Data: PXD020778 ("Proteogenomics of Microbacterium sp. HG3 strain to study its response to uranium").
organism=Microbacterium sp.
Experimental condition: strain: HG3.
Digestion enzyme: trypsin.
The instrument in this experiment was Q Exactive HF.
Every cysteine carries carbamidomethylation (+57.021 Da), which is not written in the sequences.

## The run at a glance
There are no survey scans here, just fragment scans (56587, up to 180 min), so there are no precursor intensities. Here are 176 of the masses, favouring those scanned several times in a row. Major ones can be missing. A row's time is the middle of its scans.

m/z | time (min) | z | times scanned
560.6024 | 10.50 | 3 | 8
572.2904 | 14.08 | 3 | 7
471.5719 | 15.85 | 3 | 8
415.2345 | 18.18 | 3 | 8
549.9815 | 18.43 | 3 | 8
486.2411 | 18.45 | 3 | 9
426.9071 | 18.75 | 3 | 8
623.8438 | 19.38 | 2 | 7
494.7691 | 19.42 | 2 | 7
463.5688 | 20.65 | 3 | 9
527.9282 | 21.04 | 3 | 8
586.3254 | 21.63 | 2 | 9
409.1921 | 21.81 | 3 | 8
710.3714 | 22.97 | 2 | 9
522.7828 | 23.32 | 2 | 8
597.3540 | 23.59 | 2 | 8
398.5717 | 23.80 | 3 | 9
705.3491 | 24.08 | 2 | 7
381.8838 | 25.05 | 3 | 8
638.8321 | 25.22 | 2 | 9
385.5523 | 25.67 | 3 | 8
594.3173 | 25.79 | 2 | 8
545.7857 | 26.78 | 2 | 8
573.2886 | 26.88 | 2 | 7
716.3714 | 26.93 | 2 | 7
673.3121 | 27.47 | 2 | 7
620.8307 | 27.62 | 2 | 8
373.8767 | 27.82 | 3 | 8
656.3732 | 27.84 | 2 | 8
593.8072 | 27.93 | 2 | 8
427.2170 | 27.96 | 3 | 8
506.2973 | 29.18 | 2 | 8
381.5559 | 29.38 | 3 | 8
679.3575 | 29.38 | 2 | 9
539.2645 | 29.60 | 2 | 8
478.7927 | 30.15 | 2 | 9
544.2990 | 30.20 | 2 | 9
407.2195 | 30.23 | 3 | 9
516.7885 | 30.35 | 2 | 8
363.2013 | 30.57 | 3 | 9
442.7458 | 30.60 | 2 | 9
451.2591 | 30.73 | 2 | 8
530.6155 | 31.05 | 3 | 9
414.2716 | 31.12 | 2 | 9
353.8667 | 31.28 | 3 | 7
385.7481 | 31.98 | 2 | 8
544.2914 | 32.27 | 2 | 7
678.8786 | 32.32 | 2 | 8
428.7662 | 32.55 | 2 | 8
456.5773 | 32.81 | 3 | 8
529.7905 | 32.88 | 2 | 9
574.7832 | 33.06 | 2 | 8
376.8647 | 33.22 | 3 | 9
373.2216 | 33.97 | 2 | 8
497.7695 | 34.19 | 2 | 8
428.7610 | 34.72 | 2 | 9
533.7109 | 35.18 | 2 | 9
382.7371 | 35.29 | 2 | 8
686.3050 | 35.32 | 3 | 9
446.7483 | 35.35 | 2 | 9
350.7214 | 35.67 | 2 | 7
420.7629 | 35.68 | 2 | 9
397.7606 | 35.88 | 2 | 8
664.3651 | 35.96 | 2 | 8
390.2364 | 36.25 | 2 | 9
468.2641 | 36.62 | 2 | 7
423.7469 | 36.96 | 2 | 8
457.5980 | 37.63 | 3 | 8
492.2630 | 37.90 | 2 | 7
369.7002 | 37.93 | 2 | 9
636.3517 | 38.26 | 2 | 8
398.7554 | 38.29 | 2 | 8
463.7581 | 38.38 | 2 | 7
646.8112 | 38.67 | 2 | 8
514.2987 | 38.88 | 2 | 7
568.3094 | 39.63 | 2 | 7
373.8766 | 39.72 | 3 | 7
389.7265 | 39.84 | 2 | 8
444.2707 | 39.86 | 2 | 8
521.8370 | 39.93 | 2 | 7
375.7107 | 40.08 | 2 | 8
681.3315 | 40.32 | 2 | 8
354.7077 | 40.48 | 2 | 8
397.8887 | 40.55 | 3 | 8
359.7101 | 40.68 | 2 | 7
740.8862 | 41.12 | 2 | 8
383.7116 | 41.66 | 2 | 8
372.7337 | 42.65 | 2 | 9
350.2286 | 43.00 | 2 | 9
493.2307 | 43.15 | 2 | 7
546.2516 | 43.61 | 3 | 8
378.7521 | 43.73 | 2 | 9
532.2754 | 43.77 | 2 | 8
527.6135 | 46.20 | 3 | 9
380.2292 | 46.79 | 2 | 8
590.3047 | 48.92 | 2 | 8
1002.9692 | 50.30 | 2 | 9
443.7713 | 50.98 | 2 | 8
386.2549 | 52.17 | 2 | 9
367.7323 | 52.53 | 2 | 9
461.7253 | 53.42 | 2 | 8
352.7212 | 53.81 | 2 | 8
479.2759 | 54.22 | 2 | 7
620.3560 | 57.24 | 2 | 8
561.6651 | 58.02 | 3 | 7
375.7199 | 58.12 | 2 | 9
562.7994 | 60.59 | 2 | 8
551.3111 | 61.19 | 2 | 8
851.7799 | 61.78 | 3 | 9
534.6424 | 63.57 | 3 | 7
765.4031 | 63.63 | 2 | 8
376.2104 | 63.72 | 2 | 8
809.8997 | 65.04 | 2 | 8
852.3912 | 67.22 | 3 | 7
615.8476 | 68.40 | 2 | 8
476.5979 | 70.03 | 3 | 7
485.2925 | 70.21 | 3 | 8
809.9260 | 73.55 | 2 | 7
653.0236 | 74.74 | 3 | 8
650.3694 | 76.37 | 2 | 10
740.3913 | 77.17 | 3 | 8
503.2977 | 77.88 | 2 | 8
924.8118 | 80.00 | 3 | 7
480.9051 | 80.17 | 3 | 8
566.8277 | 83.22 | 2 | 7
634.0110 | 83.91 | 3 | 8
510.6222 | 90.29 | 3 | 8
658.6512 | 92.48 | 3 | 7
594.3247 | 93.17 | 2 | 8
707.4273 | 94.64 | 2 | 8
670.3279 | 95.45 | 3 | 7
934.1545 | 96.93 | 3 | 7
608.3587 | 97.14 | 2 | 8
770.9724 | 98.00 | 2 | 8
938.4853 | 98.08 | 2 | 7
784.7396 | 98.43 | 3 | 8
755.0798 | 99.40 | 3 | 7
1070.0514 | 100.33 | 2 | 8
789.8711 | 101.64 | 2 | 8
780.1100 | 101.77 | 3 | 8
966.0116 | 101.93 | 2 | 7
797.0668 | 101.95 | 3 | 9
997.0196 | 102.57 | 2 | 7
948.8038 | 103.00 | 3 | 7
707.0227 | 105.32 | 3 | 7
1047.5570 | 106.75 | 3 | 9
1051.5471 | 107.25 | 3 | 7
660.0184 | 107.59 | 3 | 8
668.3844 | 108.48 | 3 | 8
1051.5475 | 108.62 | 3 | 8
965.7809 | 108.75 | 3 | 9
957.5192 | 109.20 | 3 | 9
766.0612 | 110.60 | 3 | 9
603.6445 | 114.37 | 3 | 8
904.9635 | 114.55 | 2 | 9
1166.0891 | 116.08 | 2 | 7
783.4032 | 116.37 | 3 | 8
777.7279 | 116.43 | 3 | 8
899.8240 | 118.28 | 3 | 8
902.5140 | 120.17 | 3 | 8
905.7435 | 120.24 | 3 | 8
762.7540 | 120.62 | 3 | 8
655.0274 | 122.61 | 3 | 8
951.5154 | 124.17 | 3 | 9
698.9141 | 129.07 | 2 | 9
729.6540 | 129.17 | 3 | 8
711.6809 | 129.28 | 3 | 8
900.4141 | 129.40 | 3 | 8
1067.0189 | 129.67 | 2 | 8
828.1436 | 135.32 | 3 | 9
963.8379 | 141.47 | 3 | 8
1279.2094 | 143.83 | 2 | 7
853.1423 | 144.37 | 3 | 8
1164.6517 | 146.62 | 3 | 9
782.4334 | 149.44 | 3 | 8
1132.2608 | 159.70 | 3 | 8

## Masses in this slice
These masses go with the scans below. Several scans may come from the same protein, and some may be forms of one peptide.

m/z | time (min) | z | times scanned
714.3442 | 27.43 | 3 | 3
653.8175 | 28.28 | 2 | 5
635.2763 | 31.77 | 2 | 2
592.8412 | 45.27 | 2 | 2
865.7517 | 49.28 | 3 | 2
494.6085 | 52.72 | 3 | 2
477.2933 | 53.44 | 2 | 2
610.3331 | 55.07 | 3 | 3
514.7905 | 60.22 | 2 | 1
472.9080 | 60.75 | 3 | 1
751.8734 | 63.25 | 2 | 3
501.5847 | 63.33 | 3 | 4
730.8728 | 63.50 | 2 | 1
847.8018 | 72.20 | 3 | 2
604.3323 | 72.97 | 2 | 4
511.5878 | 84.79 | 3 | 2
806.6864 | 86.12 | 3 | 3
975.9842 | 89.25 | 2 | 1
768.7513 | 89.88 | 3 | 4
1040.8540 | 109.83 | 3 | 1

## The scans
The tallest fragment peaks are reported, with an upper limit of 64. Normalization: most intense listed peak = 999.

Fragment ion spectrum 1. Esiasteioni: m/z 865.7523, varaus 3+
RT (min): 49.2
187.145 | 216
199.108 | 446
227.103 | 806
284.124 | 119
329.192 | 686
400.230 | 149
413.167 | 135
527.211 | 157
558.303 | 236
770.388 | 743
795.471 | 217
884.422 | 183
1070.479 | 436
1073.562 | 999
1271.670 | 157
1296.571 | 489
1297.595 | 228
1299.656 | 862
Fragment assignments:
ion	m/z
y3+	329.192
y4+	400.230
y6+	558.303
y9+	884.422
y11+	1070.479
y13+	1296.571
b7+	795.471
b9+	1073.562
b11+	1299.656
a2+	187.145
internal-PE-CO	199.108
internal-PE	227.103
internal-PEG	284.124
internal-EPEG	413.167
internal-PEGEN	527.211
Sequence: TIDRPVLYDPEPEGENPDSAAPGR (confidence 0.90)

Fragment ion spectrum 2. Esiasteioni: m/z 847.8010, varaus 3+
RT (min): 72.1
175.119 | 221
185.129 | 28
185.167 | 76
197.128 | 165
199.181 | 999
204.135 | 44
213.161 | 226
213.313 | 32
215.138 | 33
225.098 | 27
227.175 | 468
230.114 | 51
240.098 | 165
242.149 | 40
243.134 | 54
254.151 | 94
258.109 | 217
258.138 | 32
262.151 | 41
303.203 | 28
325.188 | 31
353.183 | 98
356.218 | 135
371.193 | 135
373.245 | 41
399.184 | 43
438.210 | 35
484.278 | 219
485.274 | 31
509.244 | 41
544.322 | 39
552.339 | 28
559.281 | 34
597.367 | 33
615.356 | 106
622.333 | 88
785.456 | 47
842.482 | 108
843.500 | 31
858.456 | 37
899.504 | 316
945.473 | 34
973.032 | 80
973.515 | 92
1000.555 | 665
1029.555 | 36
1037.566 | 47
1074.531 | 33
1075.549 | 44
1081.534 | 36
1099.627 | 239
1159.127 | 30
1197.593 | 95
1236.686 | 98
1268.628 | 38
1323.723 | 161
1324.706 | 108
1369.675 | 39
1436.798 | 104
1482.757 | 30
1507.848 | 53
Fragment assignments:
ion	m/z
y1+	175.119
y5+	544.322
y6+	615.356
y8+	785.456
y9+	842.482
y10+	899.504
y11+	1000.555
y12+	1099.627
y13+	1236.686
y14+	1323.723
y15+	1436.798
y16+	1507.848
y21++	973.032
y22++	1029.555
b2+	227.175
b3+	356.218
b4+	484.278
b5+	597.367
a2+	199.181
internal-AL	185.129
internal-IE-CO	215.138
internal-SH	225.098
internal-EQ-CO	230.114
internal-EQ-H2O	240.098
internal-QL	242.149
internal-IE	243.134
internal-EQ	258.109
internal-IEQ-H2O	353.183
internal-IEQ	371.193
Sequence: LIEQLSGGVHALSHVTGGGIAANLAR (confidence 0.99)

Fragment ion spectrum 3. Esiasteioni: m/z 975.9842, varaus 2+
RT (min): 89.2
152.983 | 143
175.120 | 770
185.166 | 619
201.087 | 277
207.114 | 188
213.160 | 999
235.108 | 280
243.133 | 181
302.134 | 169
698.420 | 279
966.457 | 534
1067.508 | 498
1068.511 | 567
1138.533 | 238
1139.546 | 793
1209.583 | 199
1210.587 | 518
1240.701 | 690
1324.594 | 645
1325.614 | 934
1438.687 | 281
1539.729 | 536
Fragment assignments:
ion	m/z
y1+	175.120
y8+	966.457
y9+	1067.508
y10+	1138.533
y11+	1209.583
y12+	1324.594
b2+	213.160
a2+	185.166
internal-AE	201.087
internal-LE	243.133
internal-AET	302.134
y9+ iso1	1068.511
Sequence: VLAETLDAATGTFLEEDR (confidence 0.90)

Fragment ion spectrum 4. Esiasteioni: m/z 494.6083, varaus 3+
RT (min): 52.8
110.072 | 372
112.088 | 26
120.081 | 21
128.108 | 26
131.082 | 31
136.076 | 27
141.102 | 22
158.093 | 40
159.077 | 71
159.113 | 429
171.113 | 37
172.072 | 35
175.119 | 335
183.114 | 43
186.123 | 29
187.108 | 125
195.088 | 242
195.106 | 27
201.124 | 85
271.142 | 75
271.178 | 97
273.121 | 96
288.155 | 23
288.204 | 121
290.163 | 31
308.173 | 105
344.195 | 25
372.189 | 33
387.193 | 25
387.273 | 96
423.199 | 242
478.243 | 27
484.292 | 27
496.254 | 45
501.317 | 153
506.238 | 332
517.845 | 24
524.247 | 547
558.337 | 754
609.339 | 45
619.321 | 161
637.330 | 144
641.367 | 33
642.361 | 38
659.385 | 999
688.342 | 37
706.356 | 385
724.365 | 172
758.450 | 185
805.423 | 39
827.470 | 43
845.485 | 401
Fragment assignments:
ion	m/z
y1+	175.119
y2+	288.204
y3+	387.273
y4+	501.317
y5+	558.337
y6+	659.385
y7+	758.450
y8+	845.485
b2+	195.088
b3+	308.173
b4+	423.199
b5+	524.247
b6+	637.330
b7+	724.365
y1-NH3+	158.093
y2-NH3+	271.178
y4-NH3+	484.292
y6-NH3+	642.361
y8-H2O+	827.470
b3-H2O+	290.163
b5-H2O+	506.238
b6-H2O+	619.321
b7-H2O+	706.356
b8-H2O+	805.423
a5+	496.254
a6+	609.339
internal-TG-CO	131.082
internal-TG	159.077
internal-SV-CO	159.113
internal-GL	171.113
internal-GN	172.072
internal-IS-H2O	183.114
internal-SV	187.108
internal-IS	201.124
internal-GNV	271.142
internal-TGN	273.121
internal-SVT	288.155
internal-VTGN	372.189
immonium H	110.072
immonium R-NH3	112.088
Sequence: HGLDTISVTGNVLR (confidence 0.99)

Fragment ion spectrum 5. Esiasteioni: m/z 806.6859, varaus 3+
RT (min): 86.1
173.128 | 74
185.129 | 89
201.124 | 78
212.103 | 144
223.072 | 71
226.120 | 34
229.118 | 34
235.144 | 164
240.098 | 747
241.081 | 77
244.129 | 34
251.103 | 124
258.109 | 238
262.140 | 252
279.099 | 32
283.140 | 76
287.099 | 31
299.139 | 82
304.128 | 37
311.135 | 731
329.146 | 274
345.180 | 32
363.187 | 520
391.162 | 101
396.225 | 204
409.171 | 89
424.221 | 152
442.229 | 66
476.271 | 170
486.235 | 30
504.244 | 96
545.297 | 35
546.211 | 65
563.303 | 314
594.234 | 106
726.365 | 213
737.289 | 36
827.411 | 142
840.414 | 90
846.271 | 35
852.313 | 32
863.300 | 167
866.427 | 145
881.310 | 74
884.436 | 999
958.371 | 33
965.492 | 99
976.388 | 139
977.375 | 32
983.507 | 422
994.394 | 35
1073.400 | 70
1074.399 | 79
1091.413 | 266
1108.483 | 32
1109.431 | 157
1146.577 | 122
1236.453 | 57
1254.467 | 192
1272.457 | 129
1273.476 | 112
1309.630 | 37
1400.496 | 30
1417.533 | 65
Fragment assignments: no ion series assigned
Sequence: none found

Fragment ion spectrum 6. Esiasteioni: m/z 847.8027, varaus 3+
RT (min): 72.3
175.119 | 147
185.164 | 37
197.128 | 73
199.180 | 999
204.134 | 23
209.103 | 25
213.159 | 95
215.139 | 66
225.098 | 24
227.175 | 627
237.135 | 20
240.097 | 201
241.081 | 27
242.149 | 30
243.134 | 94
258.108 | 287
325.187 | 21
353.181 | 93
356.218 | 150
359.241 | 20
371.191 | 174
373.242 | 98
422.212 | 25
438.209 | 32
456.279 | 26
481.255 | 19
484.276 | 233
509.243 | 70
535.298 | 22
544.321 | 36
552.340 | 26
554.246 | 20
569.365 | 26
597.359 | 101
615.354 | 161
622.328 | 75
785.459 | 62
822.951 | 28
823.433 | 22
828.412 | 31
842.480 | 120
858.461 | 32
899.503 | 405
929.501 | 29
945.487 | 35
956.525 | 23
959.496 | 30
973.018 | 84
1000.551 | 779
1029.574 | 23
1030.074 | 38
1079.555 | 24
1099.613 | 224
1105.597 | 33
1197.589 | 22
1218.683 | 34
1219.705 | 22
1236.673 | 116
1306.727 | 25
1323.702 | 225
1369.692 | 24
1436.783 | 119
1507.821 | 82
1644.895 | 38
The same precursor as scan 2 and at about the same time. The peaks in common include scan 2's y11+, y12+, y13+, y14+, y15+, y16+, y21++ and y22++.
Fragment assignments:
ion	m/z
y1+	175.119
y3+	359.241
y5+	544.321
y6+	615.354
y8+	785.459
y9+	842.480
y10+	899.503
y11+	1000.551
y12+	1099.613
y13+	1236.673
y14+	1323.702
y15+	1436.783
y16+	1507.821
y17+	1644.895
y17++	822.951
y20++	929.501
y21++	973.018
y22++	1029.574
b2+	227.175
b3+	356.218
b4+	484.276
b5+	597.359
b11+	1105.597
b12+	1218.683
a2+	199.180
a4+	456.279
a5+	569.365
internal-HA	209.103
internal-IE-CO	215.139
internal-SH	225.098
internal-VH	237.135
internal-EQ-H2O	240.097
internal-QL	242.149
internal-IE	243.134
internal-EQ	258.108
internal-IEQ-H2O	353.181
internal-IEQ	371.191
y22++ iso1	1030.074
Sequence: LIEQLSGGVHALSHVTGGGIAANLAR (confidence 0.99)

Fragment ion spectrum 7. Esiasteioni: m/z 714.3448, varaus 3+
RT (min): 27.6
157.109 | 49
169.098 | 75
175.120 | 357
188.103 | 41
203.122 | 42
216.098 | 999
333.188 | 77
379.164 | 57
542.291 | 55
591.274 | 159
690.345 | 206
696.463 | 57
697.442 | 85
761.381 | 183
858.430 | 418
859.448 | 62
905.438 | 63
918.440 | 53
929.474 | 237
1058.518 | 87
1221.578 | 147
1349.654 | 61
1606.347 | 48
Fragment assignments:
ion	m/z
y3+	333.188
y5+	591.274
y6+	690.345
y7+	761.381
y8+	858.430
y9+	929.474
y10+	1058.518
y11+	1221.578
y12+	1349.654
b2+	216.098
b3+	379.164
a2+	188.103
internal-AP	169.098
Sequence: TNYPTSQKYEAPAVEETRG (confidence 0.99)

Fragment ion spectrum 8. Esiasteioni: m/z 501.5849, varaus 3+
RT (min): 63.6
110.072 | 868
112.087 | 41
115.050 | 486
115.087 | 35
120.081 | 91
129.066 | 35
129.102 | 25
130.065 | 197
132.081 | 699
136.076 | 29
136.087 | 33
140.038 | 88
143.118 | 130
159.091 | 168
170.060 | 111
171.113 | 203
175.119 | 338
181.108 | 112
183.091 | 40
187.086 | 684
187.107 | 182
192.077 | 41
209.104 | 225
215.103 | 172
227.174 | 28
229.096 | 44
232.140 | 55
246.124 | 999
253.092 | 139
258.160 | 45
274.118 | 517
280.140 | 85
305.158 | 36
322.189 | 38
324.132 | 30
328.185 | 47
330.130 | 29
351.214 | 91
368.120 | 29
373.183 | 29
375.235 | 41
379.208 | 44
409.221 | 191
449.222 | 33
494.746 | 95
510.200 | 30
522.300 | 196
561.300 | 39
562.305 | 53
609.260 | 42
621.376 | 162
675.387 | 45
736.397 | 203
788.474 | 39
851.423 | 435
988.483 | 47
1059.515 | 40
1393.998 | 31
Fragment assignments:
ion	m/z
y1+	175.119
y2+	322.189
y3+	409.221
y4+	522.300
y5+	621.376
y6+	736.397
y7+	851.423
y8+	988.483
y8++	494.746
y9+	1059.515
b2+	274.118
b3+	373.183
y2-NH3+	305.158
a2+	246.124
internal-VA-CO	143.118
internal-VA	171.113
internal-AH-CO	181.108
internal-DV-CO	187.107
internal-AH	209.104
internal-DV	215.103
internal-HD	253.092
internal-AAH	280.140
internal-AHD	324.132
internal-DVL	328.185
internal-DDV	330.130
internal-HDD	368.120
internal-VAAH	379.208
immonium H	110.072
immonium R-NH3	112.087
immonium F	120.081
immonium W	159.091
Sequence: SWVAAHDDVLSFR (confidence 0.99)

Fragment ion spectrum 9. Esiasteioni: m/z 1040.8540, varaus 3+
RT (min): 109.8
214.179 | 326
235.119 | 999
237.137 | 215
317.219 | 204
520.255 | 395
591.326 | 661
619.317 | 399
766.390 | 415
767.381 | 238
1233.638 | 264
Fragment assignments:
ion	m/z
y3+	317.219
b5+	520.255
b6+	619.317
b7+	766.390
a6+	591.326
Sequence: VDAPHVFPMAGPPMFLRDELFDFNGLGK at M+3 (confidence 0.50); alternatively other (confidence 0.50)

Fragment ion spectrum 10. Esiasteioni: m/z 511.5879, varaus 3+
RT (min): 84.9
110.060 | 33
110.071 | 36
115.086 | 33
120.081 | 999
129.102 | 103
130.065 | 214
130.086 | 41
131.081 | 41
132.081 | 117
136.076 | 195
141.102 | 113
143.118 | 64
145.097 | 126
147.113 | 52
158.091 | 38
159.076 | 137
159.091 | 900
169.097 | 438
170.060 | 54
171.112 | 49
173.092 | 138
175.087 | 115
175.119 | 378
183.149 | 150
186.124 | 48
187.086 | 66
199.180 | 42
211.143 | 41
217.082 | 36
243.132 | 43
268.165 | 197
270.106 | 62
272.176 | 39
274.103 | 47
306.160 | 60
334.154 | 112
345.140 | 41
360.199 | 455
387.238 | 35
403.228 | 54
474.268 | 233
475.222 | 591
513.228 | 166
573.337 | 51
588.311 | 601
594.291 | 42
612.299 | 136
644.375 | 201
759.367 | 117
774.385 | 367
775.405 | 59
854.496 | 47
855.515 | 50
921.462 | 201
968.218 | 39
Fragment assignments:
ion	m/z
y1+	175.119
y3+	360.199
y4+	475.222
y5+	588.311
y6+	774.385
y7+	921.462
b2+	173.092
b4+	345.140
b6+	513.228
b7+	612.299
b8+	759.367
y1-NH3+	158.091
b7-H2O+	594.291
a2+	145.097
internal-PA-CO	141.102
internal-AV-CO	143.118
internal-PA	169.097
internal-AV	171.112
internal-PAV	268.165
internal-GDP	270.106
internal-TGD	274.103
internal-FW-CO	306.160
internal-FW	334.154
immonium F	120.081
immonium W	159.091
Sequence: ATGDPAVFWLDANR (confidence 0.99)
Looks chimeric with: ASELIYPIAVAVER, charge 3, m/z 510.96; its peaks: b2+ 159.076, y3+ 403.228, y4+ 474.268, y5+ 573.337, y6+ 644.375

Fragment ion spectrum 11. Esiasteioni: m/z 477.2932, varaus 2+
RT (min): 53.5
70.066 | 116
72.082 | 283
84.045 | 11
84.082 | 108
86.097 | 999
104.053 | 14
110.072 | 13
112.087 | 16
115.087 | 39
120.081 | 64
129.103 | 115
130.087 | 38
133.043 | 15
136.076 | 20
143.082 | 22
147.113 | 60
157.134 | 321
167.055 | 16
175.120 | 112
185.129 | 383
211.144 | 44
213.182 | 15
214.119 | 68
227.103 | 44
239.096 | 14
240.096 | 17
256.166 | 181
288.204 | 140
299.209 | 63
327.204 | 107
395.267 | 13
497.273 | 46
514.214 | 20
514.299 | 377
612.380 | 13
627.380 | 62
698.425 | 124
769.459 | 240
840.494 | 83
Fragment assignments:
ion	m/z
y1+	175.120
y2+	288.204
y4+	514.299
y5+	627.380
y6+	698.425
y7+	769.459
y8+	840.494
b2+	185.129
b3+	256.166
b4+	327.204
y4-NH3+	497.273
a2+	157.134
a4+	299.209
internal-AA-CO	115.087
internal-AA	143.082
internal-IP	211.144
internal-AAA	214.119
internal-PE	227.103
immonium P	70.066
immonium E-H2O	84.045
immonium L/I	86.097
immonium R-NH3	112.087
Sequence: LAAAIPELR (confidence 0.99)

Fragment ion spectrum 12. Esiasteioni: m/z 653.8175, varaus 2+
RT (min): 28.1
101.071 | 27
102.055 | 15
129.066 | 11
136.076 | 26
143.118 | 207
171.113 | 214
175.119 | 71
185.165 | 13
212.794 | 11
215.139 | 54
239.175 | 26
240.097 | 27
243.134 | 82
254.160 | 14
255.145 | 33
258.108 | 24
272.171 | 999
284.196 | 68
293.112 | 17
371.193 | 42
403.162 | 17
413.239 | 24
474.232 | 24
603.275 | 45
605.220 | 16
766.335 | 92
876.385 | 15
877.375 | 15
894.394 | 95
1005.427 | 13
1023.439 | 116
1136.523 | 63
Fragment assignments:
ion	m/z
y1+	175.119
y2+	272.171
y4+	474.232
y5+	603.275
y6+	766.335
y7+	894.394
y8+	1023.439
y9+	1136.523
b2+	171.113
b3+	284.196
b4+	413.239
y2-H2O+	254.160
y2-NH3+	255.145
y7-H2O+	876.385
y7-NH3+	877.375
y8-H2O+	1005.427
a2+	143.118
internal-IE-CO	215.139
internal-EQ-H2O	240.097
internal-IE	243.134
internal-EQ	258.108
internal-YE	293.112
internal-IEQ	371.193
immonium Q	101.071
immonium E	102.055
immonium Y	136.076
Sequence: AVIEQYESDPR (confidence 0.99)

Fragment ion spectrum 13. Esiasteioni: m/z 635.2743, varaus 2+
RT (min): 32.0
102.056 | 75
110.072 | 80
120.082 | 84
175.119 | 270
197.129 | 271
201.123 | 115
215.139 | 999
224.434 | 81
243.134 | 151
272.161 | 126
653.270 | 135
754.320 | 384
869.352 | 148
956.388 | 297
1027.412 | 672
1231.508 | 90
Fragment assignments:
ion	m/z
y1+	175.119
y5+	653.270
y6+	754.320
y7+	869.352
y8+	956.388
y9+	1027.412
b2+	243.134
a1+	102.056
a2+	215.139
internal-IAS	272.161
Sequence: EIASDTSEMMR (confidence 0.99)

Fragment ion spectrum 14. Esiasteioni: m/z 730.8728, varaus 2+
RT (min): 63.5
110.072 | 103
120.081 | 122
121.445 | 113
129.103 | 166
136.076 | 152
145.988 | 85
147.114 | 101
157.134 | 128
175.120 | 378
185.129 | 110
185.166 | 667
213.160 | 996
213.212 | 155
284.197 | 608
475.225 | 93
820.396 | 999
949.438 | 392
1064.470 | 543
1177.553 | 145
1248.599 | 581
Fragment assignments:
ion	m/z
y1+	175.120
y4+	475.225
y7+	820.396
y8+	949.438
y9+	1064.470
y10+	1177.553
y11+	1248.599
b2+	213.160
b3+	284.197
a2+	185.166
internal-LA-CO	157.134
internal-LA	185.129
immonium F	120.081
Sequence: VLALDEPTFGQDR (confidence 0.99)

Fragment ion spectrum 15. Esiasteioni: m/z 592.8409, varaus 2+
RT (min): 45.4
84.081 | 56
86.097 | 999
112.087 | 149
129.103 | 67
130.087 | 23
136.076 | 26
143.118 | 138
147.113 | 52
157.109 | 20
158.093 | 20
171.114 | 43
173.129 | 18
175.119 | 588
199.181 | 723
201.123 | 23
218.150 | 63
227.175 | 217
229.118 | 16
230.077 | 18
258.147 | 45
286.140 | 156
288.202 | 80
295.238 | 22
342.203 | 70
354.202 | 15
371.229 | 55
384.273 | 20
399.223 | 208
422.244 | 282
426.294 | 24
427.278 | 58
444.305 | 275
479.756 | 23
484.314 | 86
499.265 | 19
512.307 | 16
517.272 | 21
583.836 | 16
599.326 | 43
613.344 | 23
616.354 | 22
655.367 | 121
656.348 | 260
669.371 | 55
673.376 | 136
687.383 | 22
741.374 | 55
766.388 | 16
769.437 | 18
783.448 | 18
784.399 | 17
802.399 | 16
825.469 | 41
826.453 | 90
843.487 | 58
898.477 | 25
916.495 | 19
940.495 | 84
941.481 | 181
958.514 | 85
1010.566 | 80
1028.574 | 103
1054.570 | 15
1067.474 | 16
Fragment assignments:
ion	m/z
y1+	175.119
y3+	444.305
y5+	616.354
y6+	673.376
y8+	843.487
y8++	422.244
y9+	958.514
y9++	479.756
b2+	227.175
b3+	342.203
b4+	399.223
b5+	512.307
b8+	741.374
b10+	1010.566
y1-H2O+	157.109
y1-NH3+	158.093
y3-H2O+	426.294
y3-NH3+	427.278
y5-NH3+	599.326
y6-H2O+	655.367
y6-NH3+	656.348
y7-NH3+	769.437
y8-H2O+	825.469
y8-NH3+	826.453
y9-H2O+	940.495
y9-NH3+	941.481
y10-NH3+	1054.570
a2+	199.181
a4+	371.229
a5+	484.314
p-H2O++	583.836
internal-GI-CO	143.118
internal-GI	171.114
internal-LD-CO	201.123
internal-LD	229.118
internal-GGD	230.077
internal-LDG	286.140
immonium L/I	86.097
immonium R-NH3	112.087
Sequence: LLDGIGGDLRR (confidence 0.99)

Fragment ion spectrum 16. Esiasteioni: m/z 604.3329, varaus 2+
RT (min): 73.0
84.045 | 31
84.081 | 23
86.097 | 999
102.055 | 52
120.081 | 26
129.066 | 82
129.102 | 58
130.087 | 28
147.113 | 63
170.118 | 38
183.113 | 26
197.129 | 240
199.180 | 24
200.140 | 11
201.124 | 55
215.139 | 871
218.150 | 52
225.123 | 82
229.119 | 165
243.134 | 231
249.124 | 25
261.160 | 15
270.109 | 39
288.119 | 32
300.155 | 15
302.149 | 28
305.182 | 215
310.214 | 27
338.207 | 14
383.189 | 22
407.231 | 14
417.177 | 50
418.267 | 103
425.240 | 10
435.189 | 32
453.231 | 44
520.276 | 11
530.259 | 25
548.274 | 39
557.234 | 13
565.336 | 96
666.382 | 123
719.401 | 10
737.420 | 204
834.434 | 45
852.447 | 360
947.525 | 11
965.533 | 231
Fragment assignments:
ion	m/z
y1+	147.113
y2+	218.150
y3+	305.182
y4+	418.267
y5+	565.336
y6+	666.382
y7+	737.420
y8+	852.447
y9+	965.533
b2+	243.134
y1-H2O+	129.102
y1-NH3+	130.087
y2-H2O+	200.140
y2-NH3+	201.124
y8-H2O+	834.434
y9-H2O+	947.525
b2-H2O+	225.123
b3-H2O+	338.207
b4-H2O+	453.231
a1+	102.055
a2+	215.139
internal-ID	229.119
internal-TF	249.124
internal-FL	261.160
internal-DAT-H2O	270.109
internal-DAT	288.119
internal-IDA	300.155
internal-DATF	435.189
immonium E-H2O	84.045
immonium K-NH3	84.081
immonium L/I	86.097
immonium F	120.081
Sequence: EIIDATFLSAK (confidence 0.99)

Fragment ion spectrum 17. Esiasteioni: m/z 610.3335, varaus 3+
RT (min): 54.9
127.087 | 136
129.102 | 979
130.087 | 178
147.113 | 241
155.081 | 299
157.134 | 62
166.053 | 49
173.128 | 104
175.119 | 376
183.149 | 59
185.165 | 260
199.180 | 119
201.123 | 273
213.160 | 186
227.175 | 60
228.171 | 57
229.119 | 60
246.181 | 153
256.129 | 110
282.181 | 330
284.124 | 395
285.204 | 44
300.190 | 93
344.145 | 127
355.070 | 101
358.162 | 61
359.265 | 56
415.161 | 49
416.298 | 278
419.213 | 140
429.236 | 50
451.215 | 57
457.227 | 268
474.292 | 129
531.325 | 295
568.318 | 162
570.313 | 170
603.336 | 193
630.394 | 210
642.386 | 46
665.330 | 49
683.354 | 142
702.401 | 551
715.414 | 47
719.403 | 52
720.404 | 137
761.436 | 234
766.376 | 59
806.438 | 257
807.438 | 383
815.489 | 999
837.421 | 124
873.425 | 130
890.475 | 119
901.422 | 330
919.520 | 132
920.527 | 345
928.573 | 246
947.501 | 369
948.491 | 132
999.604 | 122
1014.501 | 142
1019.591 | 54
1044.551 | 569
Fragment assignments:
ion	m/z
y1+	147.113
y2+	246.181
y3+	359.265
y4+	474.292
y5+	603.336
y6+	702.401
y7+	815.489
y8+	928.573
y9+	999.604
b2+	285.204
b5+	568.318
b6+	683.354
b8+	901.422
b8++	451.215
b9+	1014.501
y1-H2O+	129.102
y1-NH3+	130.087
y2-H2O+	228.171
b6-H2O+	665.330
b8-CH4SO+	837.421
a8+	873.425
internal-PAD	284.124
internal-VED	344.145
internal-EDL	358.162
internal-IVED	457.227
Sequence: RKPADDM(ox)AIIVEDLVK (confidence 0.99)

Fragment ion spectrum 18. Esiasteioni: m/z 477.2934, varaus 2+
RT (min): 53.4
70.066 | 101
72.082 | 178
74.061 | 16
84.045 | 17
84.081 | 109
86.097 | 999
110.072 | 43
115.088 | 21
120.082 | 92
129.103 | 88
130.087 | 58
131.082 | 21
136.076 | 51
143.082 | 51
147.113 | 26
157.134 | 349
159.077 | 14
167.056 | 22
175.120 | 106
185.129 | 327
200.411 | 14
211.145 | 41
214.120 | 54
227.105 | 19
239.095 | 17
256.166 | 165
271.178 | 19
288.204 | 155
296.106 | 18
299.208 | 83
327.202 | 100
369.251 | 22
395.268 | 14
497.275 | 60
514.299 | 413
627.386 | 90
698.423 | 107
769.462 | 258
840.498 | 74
The same precursor as scan 11 and at about the same time. Shared peaks include that scan's b4+, y1+, y2+, y4+, y5+, y6+, y7+ and y8+.
Fragment assignments:
ion	m/z
y1+	175.120
y2+	288.204
y4+	514.299
y5+	627.386
y6+	698.423
y7+	769.462
y8+	840.498
b2+	185.129
b3+	256.166
b4+	327.202
y2-NH3+	271.178
y4-NH3+	497.275
a2+	157.134
a4+	299.208
internal-AA-CO	115.088
internal-AA	143.082
internal-IP	211.145
internal-AAA	214.120
internal-PE	227.105
immonium P	70.066
immonium E-H2O	84.045
immonium L/I	86.097
Sequence: LAAAIPELR (confidence 0.99)

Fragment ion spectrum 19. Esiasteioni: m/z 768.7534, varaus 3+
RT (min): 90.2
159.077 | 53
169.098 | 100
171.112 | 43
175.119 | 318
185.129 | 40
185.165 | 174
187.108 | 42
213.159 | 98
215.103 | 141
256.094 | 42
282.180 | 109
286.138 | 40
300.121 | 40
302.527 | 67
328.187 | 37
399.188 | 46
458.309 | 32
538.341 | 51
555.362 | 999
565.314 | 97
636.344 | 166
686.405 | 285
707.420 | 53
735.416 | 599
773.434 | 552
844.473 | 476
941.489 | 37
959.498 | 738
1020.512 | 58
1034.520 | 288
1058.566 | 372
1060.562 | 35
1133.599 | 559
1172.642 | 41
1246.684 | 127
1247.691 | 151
Fragment assignments:
ion	m/z
y1+	175.119
y4+	458.309
y5+	555.362
y6+	686.405
y7+	773.434
y8+	844.473
y9+	959.498
y10+	1058.566
b2+	171.112
b6+	636.344
b7+	735.416
b10+	1034.520
b11+	1133.599
b12+	1246.684
y5-NH3+	538.341
y9-H2O+	941.489
a7+	707.420
internal-AS	159.077
internal-PA	169.098
internal-AL	185.129
internal-VI-CO	185.165
internal-DV-CO	187.108
internal-VI	213.159
internal-DV	215.103
internal-PAL	282.180
internal-VDA	286.138
internal-PSD	300.121
internal-DVI	328.187
internal-VPSD	399.188
b12+ iso1	1247.691
Sequence: GITNLHVPSDVIVDASMPALVR (confidence 0.99)

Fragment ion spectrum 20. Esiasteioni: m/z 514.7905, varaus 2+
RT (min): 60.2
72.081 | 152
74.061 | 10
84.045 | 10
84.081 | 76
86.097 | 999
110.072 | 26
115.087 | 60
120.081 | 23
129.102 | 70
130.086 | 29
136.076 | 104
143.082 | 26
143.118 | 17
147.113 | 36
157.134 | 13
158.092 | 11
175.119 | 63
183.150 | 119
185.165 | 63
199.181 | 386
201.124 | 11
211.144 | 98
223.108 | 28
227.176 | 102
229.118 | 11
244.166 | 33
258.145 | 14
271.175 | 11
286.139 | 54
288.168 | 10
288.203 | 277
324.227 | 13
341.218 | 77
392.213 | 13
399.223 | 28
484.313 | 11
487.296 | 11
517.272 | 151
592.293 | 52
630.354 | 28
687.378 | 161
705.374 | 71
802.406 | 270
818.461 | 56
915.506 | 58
Compared with scan 15, this peptide measures about 156.10 Da lighter. The peaks in common include scan 15's b2+, b4+ and y1+. Shifted by that mass: that scan's y3+ to 288.203 (y2+ here), y6+ to 517.272 (y5+ here), y8+ to 687.378 (y7+ here), y9+ to 802.406 (y8+ here).
Fragment assignments:
ion	m/z
y1+	175.119
y2+	288.203
y5+	517.272
y6+	630.354
y7+	687.378
y8+	802.406
b2+	227.176
b4+	399.223
y1-NH3+	158.092
y2-NH3+	271.175
a2+	199.181
internal-LD-CO	201.124
internal-LD	229.118
internal-LDG	286.139
immonium L/I	86.097
Sequence: LLDGIGGDLR (confidence 0.99)

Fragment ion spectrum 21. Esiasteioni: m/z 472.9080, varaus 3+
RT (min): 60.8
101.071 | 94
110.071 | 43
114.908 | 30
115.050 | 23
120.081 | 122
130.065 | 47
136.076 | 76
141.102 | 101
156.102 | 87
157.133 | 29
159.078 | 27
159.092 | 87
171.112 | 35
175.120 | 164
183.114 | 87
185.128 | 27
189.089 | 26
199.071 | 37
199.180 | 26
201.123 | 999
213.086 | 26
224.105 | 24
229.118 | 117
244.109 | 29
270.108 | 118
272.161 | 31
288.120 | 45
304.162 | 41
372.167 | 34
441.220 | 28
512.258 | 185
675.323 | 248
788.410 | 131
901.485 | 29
Fragment assignments:
ion	m/z
y1+	175.120
y2+	304.162
y3+	441.220
y4+	512.258
y5+	675.323
y6+	788.410
y7+	901.485
b2+	229.118
a2+	201.123
internal-AL-CO	157.133
internal-SA	159.078
internal-AL	185.128
internal-ESA-H2O	270.108
internal-SAL	272.161
internal-ESA	288.120
internal-YAH	372.167
immonium H	110.071
immonium Y	136.076
Sequence: DIESALLYAHER (confidence 0.99)

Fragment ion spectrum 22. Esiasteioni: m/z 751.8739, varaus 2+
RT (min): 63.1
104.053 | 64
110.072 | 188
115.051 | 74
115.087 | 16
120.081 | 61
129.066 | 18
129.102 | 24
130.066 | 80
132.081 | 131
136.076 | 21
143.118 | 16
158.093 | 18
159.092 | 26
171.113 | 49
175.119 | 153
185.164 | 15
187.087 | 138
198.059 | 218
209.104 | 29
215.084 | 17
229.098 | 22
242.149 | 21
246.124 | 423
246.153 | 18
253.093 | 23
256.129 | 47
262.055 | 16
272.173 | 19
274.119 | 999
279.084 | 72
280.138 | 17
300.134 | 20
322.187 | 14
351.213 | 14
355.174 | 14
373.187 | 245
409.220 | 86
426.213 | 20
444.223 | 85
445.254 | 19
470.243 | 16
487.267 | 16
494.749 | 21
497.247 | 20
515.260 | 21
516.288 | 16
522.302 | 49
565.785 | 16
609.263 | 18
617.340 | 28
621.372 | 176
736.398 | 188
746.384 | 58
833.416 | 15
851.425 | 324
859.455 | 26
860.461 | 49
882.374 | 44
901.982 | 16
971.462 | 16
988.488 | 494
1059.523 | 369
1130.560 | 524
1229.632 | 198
Same neutral mass as scan 8, at another charge. The peaks in common include scan 8's y3+, y4+, y5+, y6+, y7+, y8+, y8++ and y9+.
Fragment assignments:
ion	m/z
y1+	175.119
y2+	322.187
y3+	409.220
y4+	522.302
y5+	621.372
y6+	736.398
y7+	851.425
y7++	426.213
y8+	988.488
y8++	494.749
y9+	1059.523
y10+	1130.560
y10++	565.785
y11+	1229.632
b2+	274.119
b3+	373.187
b4+	444.223
b5+	515.260
b8+	882.374
y1-NH3+	158.093
y7-H2O+	833.416
y8-NH3+	971.462
b3-H2O+	355.174
b5-H2O+	497.247
a2+	246.124
a5+	487.267
internal-VA-CO	143.118
internal-VA	171.113
internal-AH	209.104
internal-VAA	242.149
internal-HD	253.093
internal-AAH	280.138
immonium H	110.072
immonium F	120.081
immonium W	159.092
Sequence: SWVAAHDDVLSFR (confidence 0.99)
Looks chimeric with: M(ox)MTAVGRPQFSAVLETAQAAR, charge 3, m/z 751.05; its peaks: b2+ 279.084, y4+ 445.254, y5+ 516.288, y6+ 617.340, y7+ 746.384

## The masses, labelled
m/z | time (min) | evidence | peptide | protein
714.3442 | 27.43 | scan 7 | TNYPTSQKYEAPAVEETRG | -
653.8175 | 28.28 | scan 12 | AVIEQYESDPR | -
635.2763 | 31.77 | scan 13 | EIASDTSEMMR | -
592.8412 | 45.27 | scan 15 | LLDGIGGDLRR | Cold shock domain-containing protein (A0ACD4B3U5)
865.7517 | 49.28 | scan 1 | TIDRPVLYDPEPEGENPDSAAPGR | -
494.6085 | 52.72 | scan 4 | HGLDTISVTGNVLR | NADP-dependent isocitrate dehydrogenase (A0ACD4B8W8)
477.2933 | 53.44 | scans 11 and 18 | LAAAIPELR | -
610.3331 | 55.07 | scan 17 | RKPADDM(ox)AIIVEDLVK | Cold shock domain-containing protein (A0ACD4B3U5)
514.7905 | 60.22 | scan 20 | LLDGIGGDLR | Cold shock domain-containing protein (A0ACD4B3U5)
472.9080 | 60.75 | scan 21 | DIESALLYAHER | -
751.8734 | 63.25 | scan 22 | SWVAAHDDVLSFR | NADP-dependent isocitrate dehydrogenase (A0ACD4B8W8)
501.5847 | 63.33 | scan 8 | SWVAAHDDVLSFR | NADP-dependent isocitrate dehydrogenase (A0ACD4B8W8)
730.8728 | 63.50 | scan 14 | VLALDEPTFGQDR | Energy-coupling factor transporter ATPase (A0AAJ5VC99)
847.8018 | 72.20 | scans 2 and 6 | LIEQLSGGVHALSHVTGGGIAANLAR | -
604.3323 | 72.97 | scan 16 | EIIDATFLSAK | NADP-dependent isocitrate dehydrogenase (A0ACD4B8W8)
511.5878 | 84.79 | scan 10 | ATGDPAVFWLDANR | NADP-dependent isocitrate dehydrogenase (A0ACD4B8W8)
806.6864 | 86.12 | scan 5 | no label | -
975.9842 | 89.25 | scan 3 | VLAETLDAATGTFLEEDR | NADP-dependent isocitrate dehydrogenase (A0ACD4B8W8)
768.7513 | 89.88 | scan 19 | GITNLHVPSDVIVDASMPALVR | a variant or close relative of NADP-dependent isocitrate dehydrogenase (A0ACD4B8W8)
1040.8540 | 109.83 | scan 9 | VDAPHVFPMAGPPMFLRDELFDFNGLGK at M+3 (uncertain) | -

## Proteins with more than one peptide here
- Scans 3, 4, 8, 10, 16, 19 and 22: 6 peptides of NADP-dependent isocitrate dehydrogenase (NMQ05_05555, A0ACD4B8W8, Microbacterium maritypicum) or of its close relatives.
- Scans 15, 17 and 20: 3 peptides of Cold shock domain-containing protein (NMQ05_13510, A0ACD4B3U5, Microbacterium maritypicum). These scans cover residues 75-101 of its 126 residues.